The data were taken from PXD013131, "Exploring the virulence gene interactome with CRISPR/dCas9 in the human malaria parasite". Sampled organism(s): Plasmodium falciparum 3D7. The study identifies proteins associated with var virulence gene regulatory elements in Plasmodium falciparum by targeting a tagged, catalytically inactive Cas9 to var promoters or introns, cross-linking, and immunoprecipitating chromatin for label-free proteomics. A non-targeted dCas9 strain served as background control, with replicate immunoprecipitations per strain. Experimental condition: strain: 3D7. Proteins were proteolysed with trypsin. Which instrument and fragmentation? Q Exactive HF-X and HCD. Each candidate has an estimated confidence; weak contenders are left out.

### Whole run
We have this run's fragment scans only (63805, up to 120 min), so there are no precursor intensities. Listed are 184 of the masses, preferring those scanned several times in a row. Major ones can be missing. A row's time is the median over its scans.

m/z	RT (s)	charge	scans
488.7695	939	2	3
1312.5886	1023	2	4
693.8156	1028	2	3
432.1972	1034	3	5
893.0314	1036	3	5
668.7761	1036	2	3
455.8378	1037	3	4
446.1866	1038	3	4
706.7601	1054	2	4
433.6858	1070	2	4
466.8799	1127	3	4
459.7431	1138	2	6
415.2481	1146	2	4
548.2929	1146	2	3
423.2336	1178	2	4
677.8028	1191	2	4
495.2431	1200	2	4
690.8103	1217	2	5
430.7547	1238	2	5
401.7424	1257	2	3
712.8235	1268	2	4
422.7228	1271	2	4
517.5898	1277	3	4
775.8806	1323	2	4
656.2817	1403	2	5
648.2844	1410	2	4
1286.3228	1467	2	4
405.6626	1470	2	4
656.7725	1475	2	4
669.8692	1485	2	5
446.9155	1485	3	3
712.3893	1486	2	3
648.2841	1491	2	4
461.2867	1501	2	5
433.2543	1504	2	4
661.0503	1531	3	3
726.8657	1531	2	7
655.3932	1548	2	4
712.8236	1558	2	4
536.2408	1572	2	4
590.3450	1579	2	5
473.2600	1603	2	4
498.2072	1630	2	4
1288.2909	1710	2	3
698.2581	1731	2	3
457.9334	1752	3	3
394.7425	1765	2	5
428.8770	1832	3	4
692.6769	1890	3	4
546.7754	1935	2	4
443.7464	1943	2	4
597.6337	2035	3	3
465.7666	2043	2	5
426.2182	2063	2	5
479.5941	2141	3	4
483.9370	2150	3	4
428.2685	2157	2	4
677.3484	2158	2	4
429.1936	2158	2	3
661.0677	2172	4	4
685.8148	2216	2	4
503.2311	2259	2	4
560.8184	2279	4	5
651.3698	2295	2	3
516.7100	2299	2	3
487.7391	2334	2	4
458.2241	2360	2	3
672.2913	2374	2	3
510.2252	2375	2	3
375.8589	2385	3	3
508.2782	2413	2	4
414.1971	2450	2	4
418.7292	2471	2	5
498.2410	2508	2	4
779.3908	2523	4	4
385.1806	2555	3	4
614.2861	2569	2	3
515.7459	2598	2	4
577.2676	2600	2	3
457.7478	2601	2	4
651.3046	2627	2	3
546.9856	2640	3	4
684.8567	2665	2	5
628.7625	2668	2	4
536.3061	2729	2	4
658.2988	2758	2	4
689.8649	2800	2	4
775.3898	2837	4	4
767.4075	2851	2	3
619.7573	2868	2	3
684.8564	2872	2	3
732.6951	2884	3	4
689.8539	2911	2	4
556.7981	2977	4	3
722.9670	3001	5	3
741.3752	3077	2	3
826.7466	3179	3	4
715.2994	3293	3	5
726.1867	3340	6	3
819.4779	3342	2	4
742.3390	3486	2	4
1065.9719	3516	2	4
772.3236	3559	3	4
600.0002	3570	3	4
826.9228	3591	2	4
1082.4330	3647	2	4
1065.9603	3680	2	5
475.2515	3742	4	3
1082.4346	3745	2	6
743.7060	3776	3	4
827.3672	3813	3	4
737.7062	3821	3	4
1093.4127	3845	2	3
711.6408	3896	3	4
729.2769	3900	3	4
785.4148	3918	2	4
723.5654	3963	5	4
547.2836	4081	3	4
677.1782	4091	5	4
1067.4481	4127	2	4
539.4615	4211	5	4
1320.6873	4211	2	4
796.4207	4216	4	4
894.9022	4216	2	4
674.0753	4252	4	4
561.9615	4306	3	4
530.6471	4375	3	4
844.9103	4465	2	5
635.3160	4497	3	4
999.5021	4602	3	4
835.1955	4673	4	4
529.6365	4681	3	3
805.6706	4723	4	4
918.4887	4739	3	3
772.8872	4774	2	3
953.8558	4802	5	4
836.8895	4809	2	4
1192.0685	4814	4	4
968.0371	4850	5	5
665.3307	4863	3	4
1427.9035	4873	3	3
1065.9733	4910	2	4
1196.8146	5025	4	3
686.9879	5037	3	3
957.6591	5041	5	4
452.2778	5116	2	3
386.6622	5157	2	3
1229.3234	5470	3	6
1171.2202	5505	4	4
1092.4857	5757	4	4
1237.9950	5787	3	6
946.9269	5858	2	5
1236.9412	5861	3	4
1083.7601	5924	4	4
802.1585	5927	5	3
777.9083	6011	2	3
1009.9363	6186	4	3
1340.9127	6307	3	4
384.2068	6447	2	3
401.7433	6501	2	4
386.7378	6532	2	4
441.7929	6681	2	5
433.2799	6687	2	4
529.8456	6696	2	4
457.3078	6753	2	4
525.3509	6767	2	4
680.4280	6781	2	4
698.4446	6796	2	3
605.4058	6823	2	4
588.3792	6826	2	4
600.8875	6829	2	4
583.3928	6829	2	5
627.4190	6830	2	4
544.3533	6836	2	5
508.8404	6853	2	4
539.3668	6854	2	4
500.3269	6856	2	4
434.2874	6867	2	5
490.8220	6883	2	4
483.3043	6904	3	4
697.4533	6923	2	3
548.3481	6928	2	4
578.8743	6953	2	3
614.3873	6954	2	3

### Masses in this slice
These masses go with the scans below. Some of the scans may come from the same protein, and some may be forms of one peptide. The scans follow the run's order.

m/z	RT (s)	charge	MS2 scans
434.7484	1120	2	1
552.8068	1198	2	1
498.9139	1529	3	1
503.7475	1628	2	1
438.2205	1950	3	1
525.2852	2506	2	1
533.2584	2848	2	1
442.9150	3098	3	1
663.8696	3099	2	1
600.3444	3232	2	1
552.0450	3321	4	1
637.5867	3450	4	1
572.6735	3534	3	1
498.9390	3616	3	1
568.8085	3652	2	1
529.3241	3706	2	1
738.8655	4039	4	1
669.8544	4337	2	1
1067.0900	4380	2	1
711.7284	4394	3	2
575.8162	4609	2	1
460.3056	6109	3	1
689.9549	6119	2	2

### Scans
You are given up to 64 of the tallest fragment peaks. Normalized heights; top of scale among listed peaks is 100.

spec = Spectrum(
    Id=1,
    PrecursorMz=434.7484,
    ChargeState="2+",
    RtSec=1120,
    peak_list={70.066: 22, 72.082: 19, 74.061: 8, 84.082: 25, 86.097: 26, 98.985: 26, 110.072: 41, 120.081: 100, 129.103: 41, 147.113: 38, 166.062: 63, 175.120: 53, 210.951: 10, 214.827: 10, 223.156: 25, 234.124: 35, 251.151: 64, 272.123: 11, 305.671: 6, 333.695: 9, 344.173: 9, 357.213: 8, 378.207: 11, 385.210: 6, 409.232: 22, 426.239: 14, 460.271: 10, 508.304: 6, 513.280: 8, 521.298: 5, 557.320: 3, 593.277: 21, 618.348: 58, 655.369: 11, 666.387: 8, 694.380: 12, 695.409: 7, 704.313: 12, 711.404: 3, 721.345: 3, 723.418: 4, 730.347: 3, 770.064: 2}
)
Top candidate: GRFVPHR
Estimated probability: 98%
Source protein: 40S ribosomal protein S4 (PF3D7_1105400, Q8IIU8)
Explained peaks: 175.12: y1, 409.23: y3, 508.30: y4, 655.37: y5, 460.27: b4, 557.32: b5, 694.38: b6, 344.17: b3-NH3, 666.39: a6, 426.24: prec-NH3++, 70.07: imm(P), 72.08: imm(V), 110.07: imm(H), 120.08: imm(F)

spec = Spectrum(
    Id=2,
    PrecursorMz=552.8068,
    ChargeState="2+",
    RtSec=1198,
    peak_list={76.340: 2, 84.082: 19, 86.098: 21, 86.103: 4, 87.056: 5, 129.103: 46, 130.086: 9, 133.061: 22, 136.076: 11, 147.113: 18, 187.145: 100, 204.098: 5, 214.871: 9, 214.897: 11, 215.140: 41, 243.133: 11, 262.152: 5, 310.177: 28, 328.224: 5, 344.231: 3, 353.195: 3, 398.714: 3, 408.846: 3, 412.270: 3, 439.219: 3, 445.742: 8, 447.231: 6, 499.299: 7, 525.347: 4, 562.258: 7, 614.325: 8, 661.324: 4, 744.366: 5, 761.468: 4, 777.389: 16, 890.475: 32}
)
Top candidate: TILYDSHKK
Estimated probability: 99%
Source protein: Aminomethyltransferase, mitochondrial, putative (PF3D7_1365500, Q8I6T0)
Explained peaks: 147.11: y1, 412.27: y3, 499.30: y4, 614.33: y5, 777.39: y6, 890.48: y7, 445.74: y7++, 215.14: b2, 328.22: b3, 129.10: y1-H2O, 130.09: y1-NH3, 187.15: a2, 353.20: int. SHK, 84.08: imm(K-NH3), 86.10: imm(L/I), 136.08: imm(Y)

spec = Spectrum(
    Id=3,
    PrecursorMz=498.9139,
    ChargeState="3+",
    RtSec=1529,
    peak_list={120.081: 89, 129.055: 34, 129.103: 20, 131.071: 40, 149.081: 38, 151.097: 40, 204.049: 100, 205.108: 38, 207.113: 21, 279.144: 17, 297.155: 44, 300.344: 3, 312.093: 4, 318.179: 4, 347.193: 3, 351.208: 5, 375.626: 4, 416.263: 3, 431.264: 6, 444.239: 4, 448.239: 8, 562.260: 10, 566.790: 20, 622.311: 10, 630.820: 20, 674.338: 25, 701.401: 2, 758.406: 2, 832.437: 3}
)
Top candidate: FSQGTSADREIQR
Estimated probability: 99%
Source protein: 26S protease regulatory subunit 10B, putative (PF3D7_1306400, Q8IEQ1)
Explained peaks: 416.26: y3, 701.40: y5, 351.21: y5++, 444.24: y7++, 566.79: y10++, 630.82: y11++, 674.34: y12++, 622.31: y11-NH3++, 207.11: a2, 120.08: imm(F)

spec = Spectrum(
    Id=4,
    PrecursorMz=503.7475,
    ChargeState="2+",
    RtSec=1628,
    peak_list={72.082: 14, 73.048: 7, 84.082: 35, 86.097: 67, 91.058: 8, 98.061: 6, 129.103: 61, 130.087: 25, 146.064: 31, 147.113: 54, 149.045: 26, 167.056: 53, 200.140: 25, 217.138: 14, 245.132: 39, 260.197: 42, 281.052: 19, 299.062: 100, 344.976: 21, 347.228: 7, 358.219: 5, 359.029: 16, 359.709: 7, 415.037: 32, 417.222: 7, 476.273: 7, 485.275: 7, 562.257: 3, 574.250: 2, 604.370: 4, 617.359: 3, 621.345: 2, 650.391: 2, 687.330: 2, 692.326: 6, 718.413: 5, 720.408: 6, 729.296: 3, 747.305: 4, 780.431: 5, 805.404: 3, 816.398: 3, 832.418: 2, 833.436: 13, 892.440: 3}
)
Top candidate: (+42.01)-MDNKESIK
Estimated probability: 99%
Source protein: 26S protease regulatory subunit 10B, putative (PF3D7_1306400, Q8IEQ1)
Explained peaks: 147.11: y1, 260.20: y2, 347.23: y3, 476.27: y4, 604.37: y5, 718.41: y6, 359.71: y6++, 833.44: y7, 417.22: y7++, 747.31: b6, 129.10: y1-H2O, 130.09: y1-NH3, 729.30: b6-H2O, 146.06: a1, 84.08: imm(K-NH3), 86.10: imm(L/I)

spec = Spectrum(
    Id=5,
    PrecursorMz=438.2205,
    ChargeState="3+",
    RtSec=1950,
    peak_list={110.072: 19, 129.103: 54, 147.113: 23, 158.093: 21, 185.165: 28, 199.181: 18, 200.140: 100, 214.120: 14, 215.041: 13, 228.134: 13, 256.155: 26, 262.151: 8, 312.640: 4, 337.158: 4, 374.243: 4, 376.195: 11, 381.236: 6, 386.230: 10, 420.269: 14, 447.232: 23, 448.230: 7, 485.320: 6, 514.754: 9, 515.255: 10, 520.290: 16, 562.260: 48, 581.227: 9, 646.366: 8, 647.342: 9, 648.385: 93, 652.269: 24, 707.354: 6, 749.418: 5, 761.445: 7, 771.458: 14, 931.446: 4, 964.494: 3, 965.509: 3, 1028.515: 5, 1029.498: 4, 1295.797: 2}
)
Top candidate: VNAPSHWM(+15.99)LNK
Estimated probability: 90%
Source protein: 40S ribosomal protein S4 (PF3D7_1105400, Q8IIU8)
Explained peaks: 147.11: y1, 374.24: y3, 707.35: y5, 931.45: y7, 1028.52: y8, 514.75: y8++, 214.12: b2, 129.10: y1-H2O, 110.07: imm(H), 515.26: y8++ M+1

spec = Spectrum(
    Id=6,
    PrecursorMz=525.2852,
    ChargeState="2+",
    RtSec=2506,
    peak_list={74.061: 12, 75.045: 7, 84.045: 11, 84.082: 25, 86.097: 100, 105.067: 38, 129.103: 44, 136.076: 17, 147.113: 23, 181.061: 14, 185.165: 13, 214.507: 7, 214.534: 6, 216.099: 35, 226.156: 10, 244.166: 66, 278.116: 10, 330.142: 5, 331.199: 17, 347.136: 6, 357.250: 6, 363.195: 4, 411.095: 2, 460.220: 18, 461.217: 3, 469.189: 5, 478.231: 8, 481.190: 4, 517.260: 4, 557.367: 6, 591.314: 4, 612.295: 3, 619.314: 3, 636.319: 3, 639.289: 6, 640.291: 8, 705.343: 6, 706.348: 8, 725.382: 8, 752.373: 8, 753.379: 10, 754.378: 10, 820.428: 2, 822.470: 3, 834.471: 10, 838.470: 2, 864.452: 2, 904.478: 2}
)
Top candidate: SQNYSLIPK
Estimated probability: 99%
Source protein: UVB-resistance protein UVR8 homologue (PF3D7_1137400, Q8IHZ1)
Explained peaks: 147.11: y1, 244.17: y2, 357.25: y3, 557.37: y5, 834.47: y7, 216.10: b2, 330.14: b3, 129.10: y1-H2O, 226.16: y2-H2O, 278.12: int. NY, 478.23: int. NYSL, 84.05: imm(Q-NH3), 84.08: imm(K-NH3), 86.10: imm(L/I), 136.08: imm(Y)

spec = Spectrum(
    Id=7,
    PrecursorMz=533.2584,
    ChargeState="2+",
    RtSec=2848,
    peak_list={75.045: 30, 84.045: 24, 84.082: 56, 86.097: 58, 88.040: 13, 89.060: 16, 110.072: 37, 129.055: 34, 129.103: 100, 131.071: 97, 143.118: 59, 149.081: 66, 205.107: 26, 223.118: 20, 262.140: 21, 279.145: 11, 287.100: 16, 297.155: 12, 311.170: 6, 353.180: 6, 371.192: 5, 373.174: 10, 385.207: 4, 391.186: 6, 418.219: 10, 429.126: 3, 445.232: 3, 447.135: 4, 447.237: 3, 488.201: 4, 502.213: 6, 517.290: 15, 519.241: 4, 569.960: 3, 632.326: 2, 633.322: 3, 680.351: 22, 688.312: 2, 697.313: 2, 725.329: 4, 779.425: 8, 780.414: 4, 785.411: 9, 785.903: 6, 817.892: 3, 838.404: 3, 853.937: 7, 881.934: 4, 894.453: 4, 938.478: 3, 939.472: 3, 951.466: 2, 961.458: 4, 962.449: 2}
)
Top candidate: NGDVYVWGR
Estimated probability: 90%
Source protein: UVB-resistance protein UVR8 homologue (PF3D7_1137400, Q8IHZ1)
Explained peaks: 418.22: y3, 517.29: y4, 680.35: y5, 779.43: y6, 894.45: y7, 951.47: y8, 287.10: b3, 88.04: imm(D)

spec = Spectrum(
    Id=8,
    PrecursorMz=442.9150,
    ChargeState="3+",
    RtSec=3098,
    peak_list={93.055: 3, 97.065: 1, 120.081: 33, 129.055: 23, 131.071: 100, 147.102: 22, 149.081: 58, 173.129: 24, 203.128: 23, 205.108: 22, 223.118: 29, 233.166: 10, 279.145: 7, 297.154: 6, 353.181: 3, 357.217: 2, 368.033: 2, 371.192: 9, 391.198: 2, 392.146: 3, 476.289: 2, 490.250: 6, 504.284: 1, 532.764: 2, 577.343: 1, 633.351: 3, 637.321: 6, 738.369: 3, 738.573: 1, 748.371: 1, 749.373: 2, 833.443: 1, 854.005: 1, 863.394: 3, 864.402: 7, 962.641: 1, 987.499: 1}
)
Top candidate: LKYALTFDEVK
Estimated probability: 99%
Source protein: 40S ribosomal protein S4 (PF3D7_1105400, Q8IIU8)
Explained peaks: 490.25: y4, 637.32: y5, 738.37: y6, 203.13: b3++, 476.29: b4, 357.22: y3-H2O, 833.44: y7-H2O, 532.76: b9-NH3++, 120.08: imm(F)

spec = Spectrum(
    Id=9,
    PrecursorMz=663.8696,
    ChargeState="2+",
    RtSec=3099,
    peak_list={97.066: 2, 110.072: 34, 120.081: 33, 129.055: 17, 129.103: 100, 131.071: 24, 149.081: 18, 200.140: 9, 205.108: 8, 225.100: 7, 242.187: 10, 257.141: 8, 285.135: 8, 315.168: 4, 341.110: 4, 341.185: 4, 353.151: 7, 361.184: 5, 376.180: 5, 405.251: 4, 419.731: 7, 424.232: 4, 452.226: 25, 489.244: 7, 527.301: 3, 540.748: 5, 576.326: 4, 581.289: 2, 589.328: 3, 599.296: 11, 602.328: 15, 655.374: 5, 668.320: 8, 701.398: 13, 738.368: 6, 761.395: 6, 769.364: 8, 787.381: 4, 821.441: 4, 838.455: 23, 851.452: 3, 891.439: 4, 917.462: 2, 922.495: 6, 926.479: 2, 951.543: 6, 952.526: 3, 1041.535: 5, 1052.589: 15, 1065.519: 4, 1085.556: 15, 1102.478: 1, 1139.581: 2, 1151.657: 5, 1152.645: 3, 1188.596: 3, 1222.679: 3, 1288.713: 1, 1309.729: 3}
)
Top candidate: LKYALTFDEVK
Estimated probability: 90%
Source protein: 40S ribosomal protein S4 (PF3D7_1105400, Q8IIU8)
Explained peaks: 738.37: y6, 851.45: y7, 922.50: y8, 1085.56: y9, 242.19: b2, 405.25: b3, 952.53: b8, 129.10: y1-H2O, 120.08: imm(F)

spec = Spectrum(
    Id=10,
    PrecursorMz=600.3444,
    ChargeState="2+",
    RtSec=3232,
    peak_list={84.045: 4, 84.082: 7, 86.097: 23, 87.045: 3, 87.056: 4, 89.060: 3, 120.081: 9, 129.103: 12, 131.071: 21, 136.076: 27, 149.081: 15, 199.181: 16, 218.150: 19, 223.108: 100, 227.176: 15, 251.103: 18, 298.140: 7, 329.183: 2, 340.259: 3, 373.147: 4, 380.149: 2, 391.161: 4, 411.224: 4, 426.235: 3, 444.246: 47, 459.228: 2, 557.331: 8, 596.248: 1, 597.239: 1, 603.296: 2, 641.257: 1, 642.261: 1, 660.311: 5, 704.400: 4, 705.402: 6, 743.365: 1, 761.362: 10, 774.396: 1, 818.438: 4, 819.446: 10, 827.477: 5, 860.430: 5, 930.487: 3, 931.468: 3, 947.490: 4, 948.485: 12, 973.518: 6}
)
Top candidate: LIIVTGPNMGGK
Estimated probability: 90%
Source protein: DNA mismatch repair protein MSH2, putative (PF3D7_1427500, Q8ILI9)
Explained peaks: 603.30: y6, 660.31: y7, 761.36: y8, 860.43: y9, 973.52: y10, 227.18: b2, 340.26: b3, 129.10: y1-H2O, 199.18: a2, 84.08: imm(K-NH3), 86.10: imm(L/I), 87.06: imm(N)
Looks chimeric with: SYENFLPEAK [z=2] - 218.15: y2, 251.10: b2, 444.25: y4, 557.33: y5, 641.26: b5, 704.40: y6, 818.44: y7, 947.49: y8

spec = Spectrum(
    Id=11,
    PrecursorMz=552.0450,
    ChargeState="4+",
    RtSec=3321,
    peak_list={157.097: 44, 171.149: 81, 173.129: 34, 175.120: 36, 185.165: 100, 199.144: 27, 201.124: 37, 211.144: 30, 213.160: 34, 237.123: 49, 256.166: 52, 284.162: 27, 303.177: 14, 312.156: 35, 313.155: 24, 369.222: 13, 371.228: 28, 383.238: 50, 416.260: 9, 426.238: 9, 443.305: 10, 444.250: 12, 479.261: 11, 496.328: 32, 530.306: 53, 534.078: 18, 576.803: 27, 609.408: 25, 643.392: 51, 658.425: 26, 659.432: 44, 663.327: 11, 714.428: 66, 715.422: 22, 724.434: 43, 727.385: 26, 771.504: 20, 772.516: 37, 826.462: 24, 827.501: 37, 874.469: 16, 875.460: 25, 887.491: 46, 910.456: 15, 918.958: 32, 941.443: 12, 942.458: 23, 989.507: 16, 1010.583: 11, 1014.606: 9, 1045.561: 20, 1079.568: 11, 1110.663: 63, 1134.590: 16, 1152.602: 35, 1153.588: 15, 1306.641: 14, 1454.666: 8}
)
Top candidate: VGVISSIDKNM(+15.99)GTYDIIHVK
Estimated probability: 99%
Source protein: 40S ribosomal protein S4 (PF3D7_1105400, Q8IIU8)
Explained peaks: 383.24: y3, 496.33: y4, 609.41: y5, 724.43: y6, 887.49: y7, 444.25: y7++, 1045.56: y9, 1306.64: y11, 875.46: y15++, 918.96: y16++, 157.10: b2, 256.17: b3, 910.46: y16-NH3++, 479.26: int. DIIH

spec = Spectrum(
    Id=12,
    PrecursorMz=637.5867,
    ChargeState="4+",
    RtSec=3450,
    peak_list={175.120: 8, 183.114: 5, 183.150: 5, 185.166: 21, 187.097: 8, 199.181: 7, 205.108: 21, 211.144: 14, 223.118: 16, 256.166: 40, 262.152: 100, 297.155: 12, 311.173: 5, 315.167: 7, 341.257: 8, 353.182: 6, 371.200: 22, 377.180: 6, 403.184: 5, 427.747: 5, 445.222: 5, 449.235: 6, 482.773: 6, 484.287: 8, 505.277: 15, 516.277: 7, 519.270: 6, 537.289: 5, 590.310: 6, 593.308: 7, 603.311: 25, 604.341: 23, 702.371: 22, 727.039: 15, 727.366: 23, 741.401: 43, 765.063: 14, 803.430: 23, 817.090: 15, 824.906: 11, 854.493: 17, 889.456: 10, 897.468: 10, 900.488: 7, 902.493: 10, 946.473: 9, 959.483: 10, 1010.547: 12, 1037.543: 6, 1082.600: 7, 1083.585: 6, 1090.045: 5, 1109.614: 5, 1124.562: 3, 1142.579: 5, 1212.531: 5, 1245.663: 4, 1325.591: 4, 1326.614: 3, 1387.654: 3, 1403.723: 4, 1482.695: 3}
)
Top candidate: VGVISSIDKNMGTYDIIHVKDSR
Estimated probability: 99%
Source protein: 40S ribosomal protein S4 (PF3D7_1105400, Q8IIU8)
Explained peaks: 175.12: y1, 262.15: y2, 377.18: y3, 505.28: y4, 604.34: y5, 741.40: y6, 371.20: y6++, 854.49: y7, 427.75: y7++, 484.29: y8++, 1082.60: y9, 1245.66: y10, 1403.72: y12, 702.37: y12++, 824.91: y14++, 946.47: y16++, 1090.05: y19++, 727.04: y19+++, 256.17: b3, 403.18: int. SSID

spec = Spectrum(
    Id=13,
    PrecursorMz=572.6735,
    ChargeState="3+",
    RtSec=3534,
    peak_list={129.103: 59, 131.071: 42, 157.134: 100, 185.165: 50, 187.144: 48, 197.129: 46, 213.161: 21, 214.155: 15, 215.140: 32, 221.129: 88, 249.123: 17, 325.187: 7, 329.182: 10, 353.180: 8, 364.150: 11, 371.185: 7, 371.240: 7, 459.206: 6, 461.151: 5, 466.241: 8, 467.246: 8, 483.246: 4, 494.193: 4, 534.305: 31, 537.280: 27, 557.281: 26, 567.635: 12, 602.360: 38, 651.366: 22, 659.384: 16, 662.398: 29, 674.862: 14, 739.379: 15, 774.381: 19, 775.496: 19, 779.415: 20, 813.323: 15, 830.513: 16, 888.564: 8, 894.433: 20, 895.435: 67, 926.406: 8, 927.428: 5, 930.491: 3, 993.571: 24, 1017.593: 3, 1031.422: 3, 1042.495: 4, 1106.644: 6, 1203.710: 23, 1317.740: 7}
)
Top candidate: AITLNPLYQNSLIKK
Estimated probability: 90%
Source protein: UVB-resistance protein UVR8 homologue (PF3D7_1137400, Q8IHZ1)
Explained peaks: 830.51: y7, 993.57: y8, 1106.64: y9, 1203.71: y10, 602.36: y10++, 1317.74: y11, 659.38: y11++, 129.10: y1-H2O, 157.13: a2, 325.19: int. LNP, 329.18: int. TLN

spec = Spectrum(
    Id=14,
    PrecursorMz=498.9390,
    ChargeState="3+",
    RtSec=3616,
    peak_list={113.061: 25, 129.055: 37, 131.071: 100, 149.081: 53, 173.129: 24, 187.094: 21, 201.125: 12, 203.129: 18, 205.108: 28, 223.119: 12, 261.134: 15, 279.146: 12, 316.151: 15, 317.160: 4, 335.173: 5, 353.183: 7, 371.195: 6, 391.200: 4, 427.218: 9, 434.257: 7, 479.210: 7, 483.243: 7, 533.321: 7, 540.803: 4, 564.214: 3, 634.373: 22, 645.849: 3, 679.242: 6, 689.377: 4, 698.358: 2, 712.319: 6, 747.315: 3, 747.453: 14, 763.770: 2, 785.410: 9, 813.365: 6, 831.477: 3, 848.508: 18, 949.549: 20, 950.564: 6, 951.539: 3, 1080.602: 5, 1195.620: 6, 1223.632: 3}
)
Top candidate: VSLDMTTLTVMKR
Estimated probability: 99%
Source protein: 26S protease regulatory subunit 10B, putative (PF3D7_1306400, Q8IEQ1)
Explained peaks: 434.26: y3, 533.32: y4, 634.37: y5, 747.45: y6, 848.51: y7, 949.55: y8, 1080.60: y9, 540.80: y9++, 1195.62: y10, 698.36: y12++, 831.48: y7-NH3, 645.85: y11-H2O++, 689.38: y12-H2O++

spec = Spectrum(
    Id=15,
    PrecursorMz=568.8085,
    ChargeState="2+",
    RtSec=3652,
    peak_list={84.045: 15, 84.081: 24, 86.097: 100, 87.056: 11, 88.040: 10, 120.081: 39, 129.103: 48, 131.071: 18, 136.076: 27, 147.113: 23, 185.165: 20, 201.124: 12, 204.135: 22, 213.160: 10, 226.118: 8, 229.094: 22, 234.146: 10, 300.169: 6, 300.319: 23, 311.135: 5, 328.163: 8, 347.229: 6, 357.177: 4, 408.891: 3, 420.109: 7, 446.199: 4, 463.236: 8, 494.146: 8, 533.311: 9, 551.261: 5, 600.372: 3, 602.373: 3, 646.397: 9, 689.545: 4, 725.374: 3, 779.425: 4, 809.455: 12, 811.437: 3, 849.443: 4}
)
Top candidate: NNVYIWLSK
Estimated probability: 99%
Source protein: Pre-mRNA-splicing factor SYF1, putative (PF3D7_1235900, A0A144A2S8)
Explained peaks: 147.11: y1, 234.15: y2, 347.23: y3, 533.31: y4, 646.40: y5, 809.46: y6, 229.09: b2, 328.16: b3, 129.10: y1-H2O, 311.14: b3-NH3, 87.06: a1, 300.17: a3, 201.12: int. LS, 463.24: int. YIW, 84.08: imm(K-NH3), 86.10: imm(L/I), 136.08: imm(Y)

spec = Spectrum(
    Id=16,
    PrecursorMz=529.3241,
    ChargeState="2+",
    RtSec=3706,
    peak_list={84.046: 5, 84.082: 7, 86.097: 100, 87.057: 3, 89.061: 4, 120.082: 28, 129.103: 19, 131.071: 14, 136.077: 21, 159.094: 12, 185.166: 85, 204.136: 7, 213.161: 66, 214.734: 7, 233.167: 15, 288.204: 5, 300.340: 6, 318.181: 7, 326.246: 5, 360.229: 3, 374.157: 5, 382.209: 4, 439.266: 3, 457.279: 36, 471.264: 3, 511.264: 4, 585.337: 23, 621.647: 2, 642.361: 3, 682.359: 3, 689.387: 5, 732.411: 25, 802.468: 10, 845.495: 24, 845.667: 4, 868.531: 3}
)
Top candidate: IVLFGAPGVGK
Estimated probability: 99%
Source protein: GTP:AMP phosphotransferase (GAK, Q8I1T1)
Explained peaks: 204.14: y2, 360.23: y4, 457.28: y5, 585.34: y7, 732.41: y8, 845.50: y9, 213.16: b2, 326.25: b3, 129.10: y1-H2O, 185.17: a2, 318.18: int. LFG, 84.08: imm(K-NH3), 86.10: imm(L/I), 120.08: imm(F)

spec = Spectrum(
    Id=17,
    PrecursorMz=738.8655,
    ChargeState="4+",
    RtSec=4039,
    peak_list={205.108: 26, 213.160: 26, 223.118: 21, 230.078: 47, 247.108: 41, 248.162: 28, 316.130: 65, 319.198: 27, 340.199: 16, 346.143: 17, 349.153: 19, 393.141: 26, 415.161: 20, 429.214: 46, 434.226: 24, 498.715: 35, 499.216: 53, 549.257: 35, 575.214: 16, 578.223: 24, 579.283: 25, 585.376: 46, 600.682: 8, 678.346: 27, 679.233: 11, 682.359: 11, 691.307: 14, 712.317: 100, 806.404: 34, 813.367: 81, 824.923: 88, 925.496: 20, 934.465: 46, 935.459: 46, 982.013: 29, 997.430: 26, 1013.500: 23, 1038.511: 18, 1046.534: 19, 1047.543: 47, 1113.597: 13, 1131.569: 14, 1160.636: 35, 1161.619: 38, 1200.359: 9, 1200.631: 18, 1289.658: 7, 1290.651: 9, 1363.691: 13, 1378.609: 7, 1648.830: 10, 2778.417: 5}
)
Top candidate: NDYGQLGIENSIGDLYSHEVYPNKVK
Estimated probability: 90%
Source protein: UVB-resistance protein UVR8 homologue (PF3D7_1137400, Q8IHZ1)
Explained peaks: 585.38: y5, 1113.60: y9, 1200.63: y10, 1363.69: y11, 682.36: y11++, 1648.83: y14, 824.92: y14++, 982.01: y17++, 1046.53: y18++, 1131.57: y20++, 230.08: b2, 393.14: b3, 578.22: b5, 691.31: b6, 340.20: int. PNK, 349.15: int. YGQ

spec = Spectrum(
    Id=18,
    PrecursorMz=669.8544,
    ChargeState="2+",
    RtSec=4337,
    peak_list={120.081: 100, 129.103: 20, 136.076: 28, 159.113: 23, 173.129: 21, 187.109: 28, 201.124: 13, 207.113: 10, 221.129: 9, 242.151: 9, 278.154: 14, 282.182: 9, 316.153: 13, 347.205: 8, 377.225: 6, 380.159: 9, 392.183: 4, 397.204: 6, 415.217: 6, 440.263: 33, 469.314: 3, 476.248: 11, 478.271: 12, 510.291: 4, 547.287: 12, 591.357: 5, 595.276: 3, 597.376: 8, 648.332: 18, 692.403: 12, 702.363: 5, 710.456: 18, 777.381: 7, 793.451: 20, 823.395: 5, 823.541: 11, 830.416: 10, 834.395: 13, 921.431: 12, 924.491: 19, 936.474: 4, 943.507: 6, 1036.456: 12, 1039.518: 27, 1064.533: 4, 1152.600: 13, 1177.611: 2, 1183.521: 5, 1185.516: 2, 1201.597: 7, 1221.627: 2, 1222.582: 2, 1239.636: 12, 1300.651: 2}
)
Relative to scan 14, this peptide measures about 156.10 Da lighter. Shifted by that mass: scan 14's y3 to 278.15 (y2 here), y4 to 377.23 (y3 here), y5 to 478.27 (y4 here), y6 to 591.36 (y5 here), y7 to 692.40 (y6 here).
Top candidate: VSLDMTTLTVMK
Estimated probability: 99%
Source protein: 26S protease regulatory subunit 10B, putative (PF3D7_1306400, Q8IEQ1)
Explained peaks: 278.15: y2, 377.23: y3, 478.27: y4, 591.36: y5, 692.40: y6, 793.45: y7, 924.49: y8, 1039.52: y9, 1152.60: y10, 1239.64: y11, 187.11: b2, 415.22: b4, 129.10: y1-H2O, 1221.63: y11-H2O, 282.18: b3-H2O, 397.20: b4-H2O, 159.11: a2, 316.15: int. SLD

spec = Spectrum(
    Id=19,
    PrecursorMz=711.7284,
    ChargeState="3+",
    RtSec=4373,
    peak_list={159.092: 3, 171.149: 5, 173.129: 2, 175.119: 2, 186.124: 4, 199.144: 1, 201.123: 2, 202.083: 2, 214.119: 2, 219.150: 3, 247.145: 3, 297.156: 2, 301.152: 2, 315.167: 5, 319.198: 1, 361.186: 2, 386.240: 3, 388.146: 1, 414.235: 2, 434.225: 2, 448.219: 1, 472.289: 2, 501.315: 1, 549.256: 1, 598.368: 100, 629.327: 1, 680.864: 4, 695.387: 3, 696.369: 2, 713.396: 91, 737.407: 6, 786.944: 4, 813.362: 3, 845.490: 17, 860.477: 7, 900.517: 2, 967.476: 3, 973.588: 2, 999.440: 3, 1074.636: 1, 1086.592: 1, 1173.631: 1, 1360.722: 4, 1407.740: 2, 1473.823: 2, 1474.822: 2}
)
Top candidate: LSNVFVIGDNTKPYISLPR
Estimated probability: 99%
Source protein: 40S ribosomal protein S4 (PF3D7_1105400, Q8IIU8)
Explained peaks: 175.12: y1, 472.29: y4, 845.49: y7, 973.59: y8, 1074.64: y9, 1360.72: y12, 680.86: y12++, 737.41: y13++, 786.94: y14++, 860.48: y15++, 201.12: b2, 315.17: b3, 414.24: b4, 297.16: b3-H2O, 173.13: a2, 386.24: a4, 301.15: int. SNV, 361.19: int. NVF, 388.15: int. GDNT, 448.22: int. SNVF

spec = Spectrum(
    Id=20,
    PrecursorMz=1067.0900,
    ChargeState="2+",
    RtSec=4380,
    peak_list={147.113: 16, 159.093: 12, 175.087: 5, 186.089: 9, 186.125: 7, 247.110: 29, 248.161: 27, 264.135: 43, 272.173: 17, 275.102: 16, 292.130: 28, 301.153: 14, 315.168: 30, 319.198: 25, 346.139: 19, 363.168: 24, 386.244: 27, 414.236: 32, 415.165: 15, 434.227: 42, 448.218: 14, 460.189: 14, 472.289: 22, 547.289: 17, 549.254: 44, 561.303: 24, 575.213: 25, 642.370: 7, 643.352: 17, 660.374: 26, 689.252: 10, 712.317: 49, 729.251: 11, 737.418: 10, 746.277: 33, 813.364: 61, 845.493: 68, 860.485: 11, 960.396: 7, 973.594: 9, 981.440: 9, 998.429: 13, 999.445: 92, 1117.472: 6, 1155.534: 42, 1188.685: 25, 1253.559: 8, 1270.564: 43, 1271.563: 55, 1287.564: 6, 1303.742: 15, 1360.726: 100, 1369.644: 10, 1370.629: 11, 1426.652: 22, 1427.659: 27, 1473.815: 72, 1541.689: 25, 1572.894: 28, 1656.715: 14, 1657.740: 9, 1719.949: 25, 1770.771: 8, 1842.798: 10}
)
Same neutral mass as scan 19, in a different charge state and at about the same time. The peaks in common include scan 19's b3, b4, y4, y7, y8, y12, y13++ and y15++.
Top candidate: LSNVFVIGDNTKPYISLPR
Estimated probability: 99%
Source protein: 40S ribosomal protein S4 (PF3D7_1105400, Q8IIU8)
Explained peaks: 272.17: y2, 472.29: y4, 845.49: y7, 973.59: y8, 1188.69: y10, 1360.73: y12, 1473.82: y13, 737.42: y13++, 1572.89: y14, 1719.95: y15, 860.49: y15++, 315.17: b3, 414.24: b4, 561.30: b5, 660.37: b6, 642.37: b6-H2O, 643.35: b6-NH3, 386.24: a4, 301.15: int. SNV, 448.22: int. SNVF
Looks chimeric with: QYANDNGVDGVWTYDDATK [z=2] - 147.11: y1, 248.16: y2, 292.13: b2, 319.20: y3, 363.17: b3, 434.23: y4, 549.25: y5, 712.32: y6, 813.36: y7, 999.45: y8, 1155.53: y10, 1270.56: y11, 1426.65: y13

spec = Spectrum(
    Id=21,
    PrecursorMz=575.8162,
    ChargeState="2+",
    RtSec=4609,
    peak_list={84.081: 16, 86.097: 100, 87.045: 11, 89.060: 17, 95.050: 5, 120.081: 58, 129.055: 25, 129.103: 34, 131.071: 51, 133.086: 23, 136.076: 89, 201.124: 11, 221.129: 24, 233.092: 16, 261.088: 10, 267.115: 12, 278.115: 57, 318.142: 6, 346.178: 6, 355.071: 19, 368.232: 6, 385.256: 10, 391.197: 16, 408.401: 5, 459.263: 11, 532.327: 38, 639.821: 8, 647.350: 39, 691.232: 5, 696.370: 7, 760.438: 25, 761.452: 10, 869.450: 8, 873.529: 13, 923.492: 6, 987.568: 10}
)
Top candidate: YNLIDFPLR
Estimated probability: 99%
Source protein: GTP:AMP phosphotransferase (GAK, Q8I1T1)
Explained peaks: 385.26: y3, 532.33: y4, 647.35: y5, 760.44: y6, 873.53: y7, 987.57: y8, 278.12: b2, 391.20: b3, 368.23: y3-NH3, 261.09: b2-NH3, 86.10: imm(L/I), 120.08: imm(F), 136.08: imm(Y)

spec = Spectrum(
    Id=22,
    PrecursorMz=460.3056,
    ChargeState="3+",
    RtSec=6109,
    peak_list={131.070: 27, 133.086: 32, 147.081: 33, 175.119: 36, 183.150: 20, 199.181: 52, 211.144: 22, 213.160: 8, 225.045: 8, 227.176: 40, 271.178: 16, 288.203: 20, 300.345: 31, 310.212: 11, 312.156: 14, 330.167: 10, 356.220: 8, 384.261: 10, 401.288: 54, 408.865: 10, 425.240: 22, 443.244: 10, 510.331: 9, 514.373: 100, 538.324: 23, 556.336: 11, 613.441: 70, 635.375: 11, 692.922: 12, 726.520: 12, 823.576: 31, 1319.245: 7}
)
Top candidate: LLESIPLVILLR
Estimated probability: 99%
Source protein: 40S ribosomal protein S4 (PF3D7_1105400, Q8IIU8)
Explained peaks: 175.12: y1, 288.20: y2, 401.29: y3, 514.37: y4, 613.44: y5, 726.52: y6, 823.58: y7, 227.18: b2, 356.22: b3, 556.34: b5, 271.18: y2-NH3, 384.26: y3-NH3, 425.24: b4-H2O, 538.32: b5-H2O, 635.38: b6-H2O, 199.18: a2, 183.15: int. IP-CO, 211.14: int. IP, 213.16: int. LV, 310.21: int. PLV, 312.16: int. LES-H2O, 330.17: int. LES

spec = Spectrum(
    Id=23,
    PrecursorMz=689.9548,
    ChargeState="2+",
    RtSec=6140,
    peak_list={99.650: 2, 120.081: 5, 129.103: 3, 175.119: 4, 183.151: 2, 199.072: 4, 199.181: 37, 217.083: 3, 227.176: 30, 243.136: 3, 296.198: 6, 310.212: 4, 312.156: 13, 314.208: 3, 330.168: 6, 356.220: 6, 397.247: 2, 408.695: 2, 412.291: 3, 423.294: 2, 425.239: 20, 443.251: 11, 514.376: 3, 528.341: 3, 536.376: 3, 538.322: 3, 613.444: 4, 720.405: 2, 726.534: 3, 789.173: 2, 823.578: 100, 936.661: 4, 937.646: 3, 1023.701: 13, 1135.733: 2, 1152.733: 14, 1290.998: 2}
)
The same neutral mass as scan 22, in a different charge state. The peaks in common include that scan's b2, b3, y1, y4, y5, y6 and y7.
Top candidate: LLESIPLVILLR
Estimated probability: 99%
Source protein: 40S ribosomal protein S4 (PF3D7_1105400, Q8IIU8)
Explained peaks: 175.12: y1, 514.38: y4, 613.44: y5, 726.53: y6, 823.58: y7, 412.29: y7++, 936.66: y8, 1023.70: y9, 1152.73: y10, 227.18: b2, 356.22: b3, 443.25: b4, 425.24: b4-H2O, 538.32: b5-H2O, 199.18: a2, 199.07: int. ES-H2O, 217.08: int. ES, 243.14: int. LE, 310.21: int. PLV, 312.16: int. LES-H2O, 330.17: int. LES

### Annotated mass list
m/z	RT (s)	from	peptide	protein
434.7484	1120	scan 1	GRFVPHR	40S ribosomal protein S4 (Q8IIU8)
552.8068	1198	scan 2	TILYDSHKK	Aminomethyltransferase, mitochondrial, putative (Q8I6T0)
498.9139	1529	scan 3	FSQGTSADREIQR	26S protease regulatory subunit 10B, putative (Q8IEQ1)
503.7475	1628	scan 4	(+42.01)-MDNKESIK	26S protease regulatory subunit 10B, putative (Q8IEQ1)
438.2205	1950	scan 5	VNAPSHWM(+15.99)LNK	40S ribosomal protein S4 (Q8IIU8)
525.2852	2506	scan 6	SQNYSLIPK	UVB-resistance protein UVR8 homologue (Q8IHZ1)
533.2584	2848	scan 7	NGDVYVWGR	UVB-resistance protein UVR8 homologue (Q8IHZ1)
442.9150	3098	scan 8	LKYALTFDEVK	40S ribosomal protein S4 (Q8IIU8)
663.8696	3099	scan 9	LKYALTFDEVK	40S ribosomal protein S4 (Q8IIU8)
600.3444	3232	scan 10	LIIVTGPNMGGK	DNA mismatch repair protein MSH2, putative (Q8ILI9)
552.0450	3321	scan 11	VGVISSIDKNM(+15.99)GTYDIIHVK	40S ribosomal protein S4 (Q8IIU8)
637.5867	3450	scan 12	VGVISSIDKNMGTYDIIHVKDSR	40S ribosomal protein S4 (Q8IIU8)
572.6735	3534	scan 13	AITLNPLYQNSLIKK	UVB-resistance protein UVR8 homologue (Q8IHZ1)
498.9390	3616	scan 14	VSLDMTTLTVMKR	26S protease regulatory subunit 10B, putative (Q8IEQ1)
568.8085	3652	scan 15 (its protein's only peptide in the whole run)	NNVYIWLSK	Pre-mRNA-splicing factor SYF1, putative (A0A144A2S8) (rests on one peptide)
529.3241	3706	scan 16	IVLFGAPGVGK	GAK
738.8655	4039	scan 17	NDYGQLGIENSIGDLYSHEVYPNKVK	UVB-resistance protein UVR8 homologue (Q8IHZ1)
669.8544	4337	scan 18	VSLDMTTLTVMK	26S protease regulatory subunit 10B, putative (Q8IEQ1)
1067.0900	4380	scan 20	LSNVFVIGDNTKPYISLPR	40S ribosomal protein S4 (Q8IIU8)
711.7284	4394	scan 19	LSNVFVIGDNTKPYISLPR	40S ribosomal protein S4 (Q8IIU8)
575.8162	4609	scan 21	YNLIDFPLR	GAK
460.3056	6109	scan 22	LLESIPLVILLR	40S ribosomal protein S4 (Q8IIU8)
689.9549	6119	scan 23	LLESIPLVILLR	40S ribosomal protein S4 (Q8IIU8)

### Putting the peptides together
- Scans 1, 5, 8, 9, 11, 12, 19, 20, 22 and 23: 7 peptides of 40S ribosomal protein S4 (PF3D7_1105400, Q8IIU8). These scans cover residues 12-22, 38-49, 52-62, 107-113, 192-214 and 222-240 of its 261 residues.
- Scans 3, 4, 14 and 18: 4 peptides of 26S protease regulatory subunit 10B, putative (PF3D7_1306400, Q8IEQ1). These scans cover residues 1-8, 96-108 and 247-259 of its 393 residues.
- Scans 6, 7, 13 and 17: 4 peptides of UVB-resistance protein UVR8 homologue (PF3D7_1137400, Q8IHZ1). These scans cover residues 113-121, 260-294 and 335-349 of its 425 residues.
- Scans 16 and 21: 2 peptides of GTP:AMP phosphotransferase (GAK, Q8I1T1). These scans cover residues 3-13 and 198-206 of its 229 residues.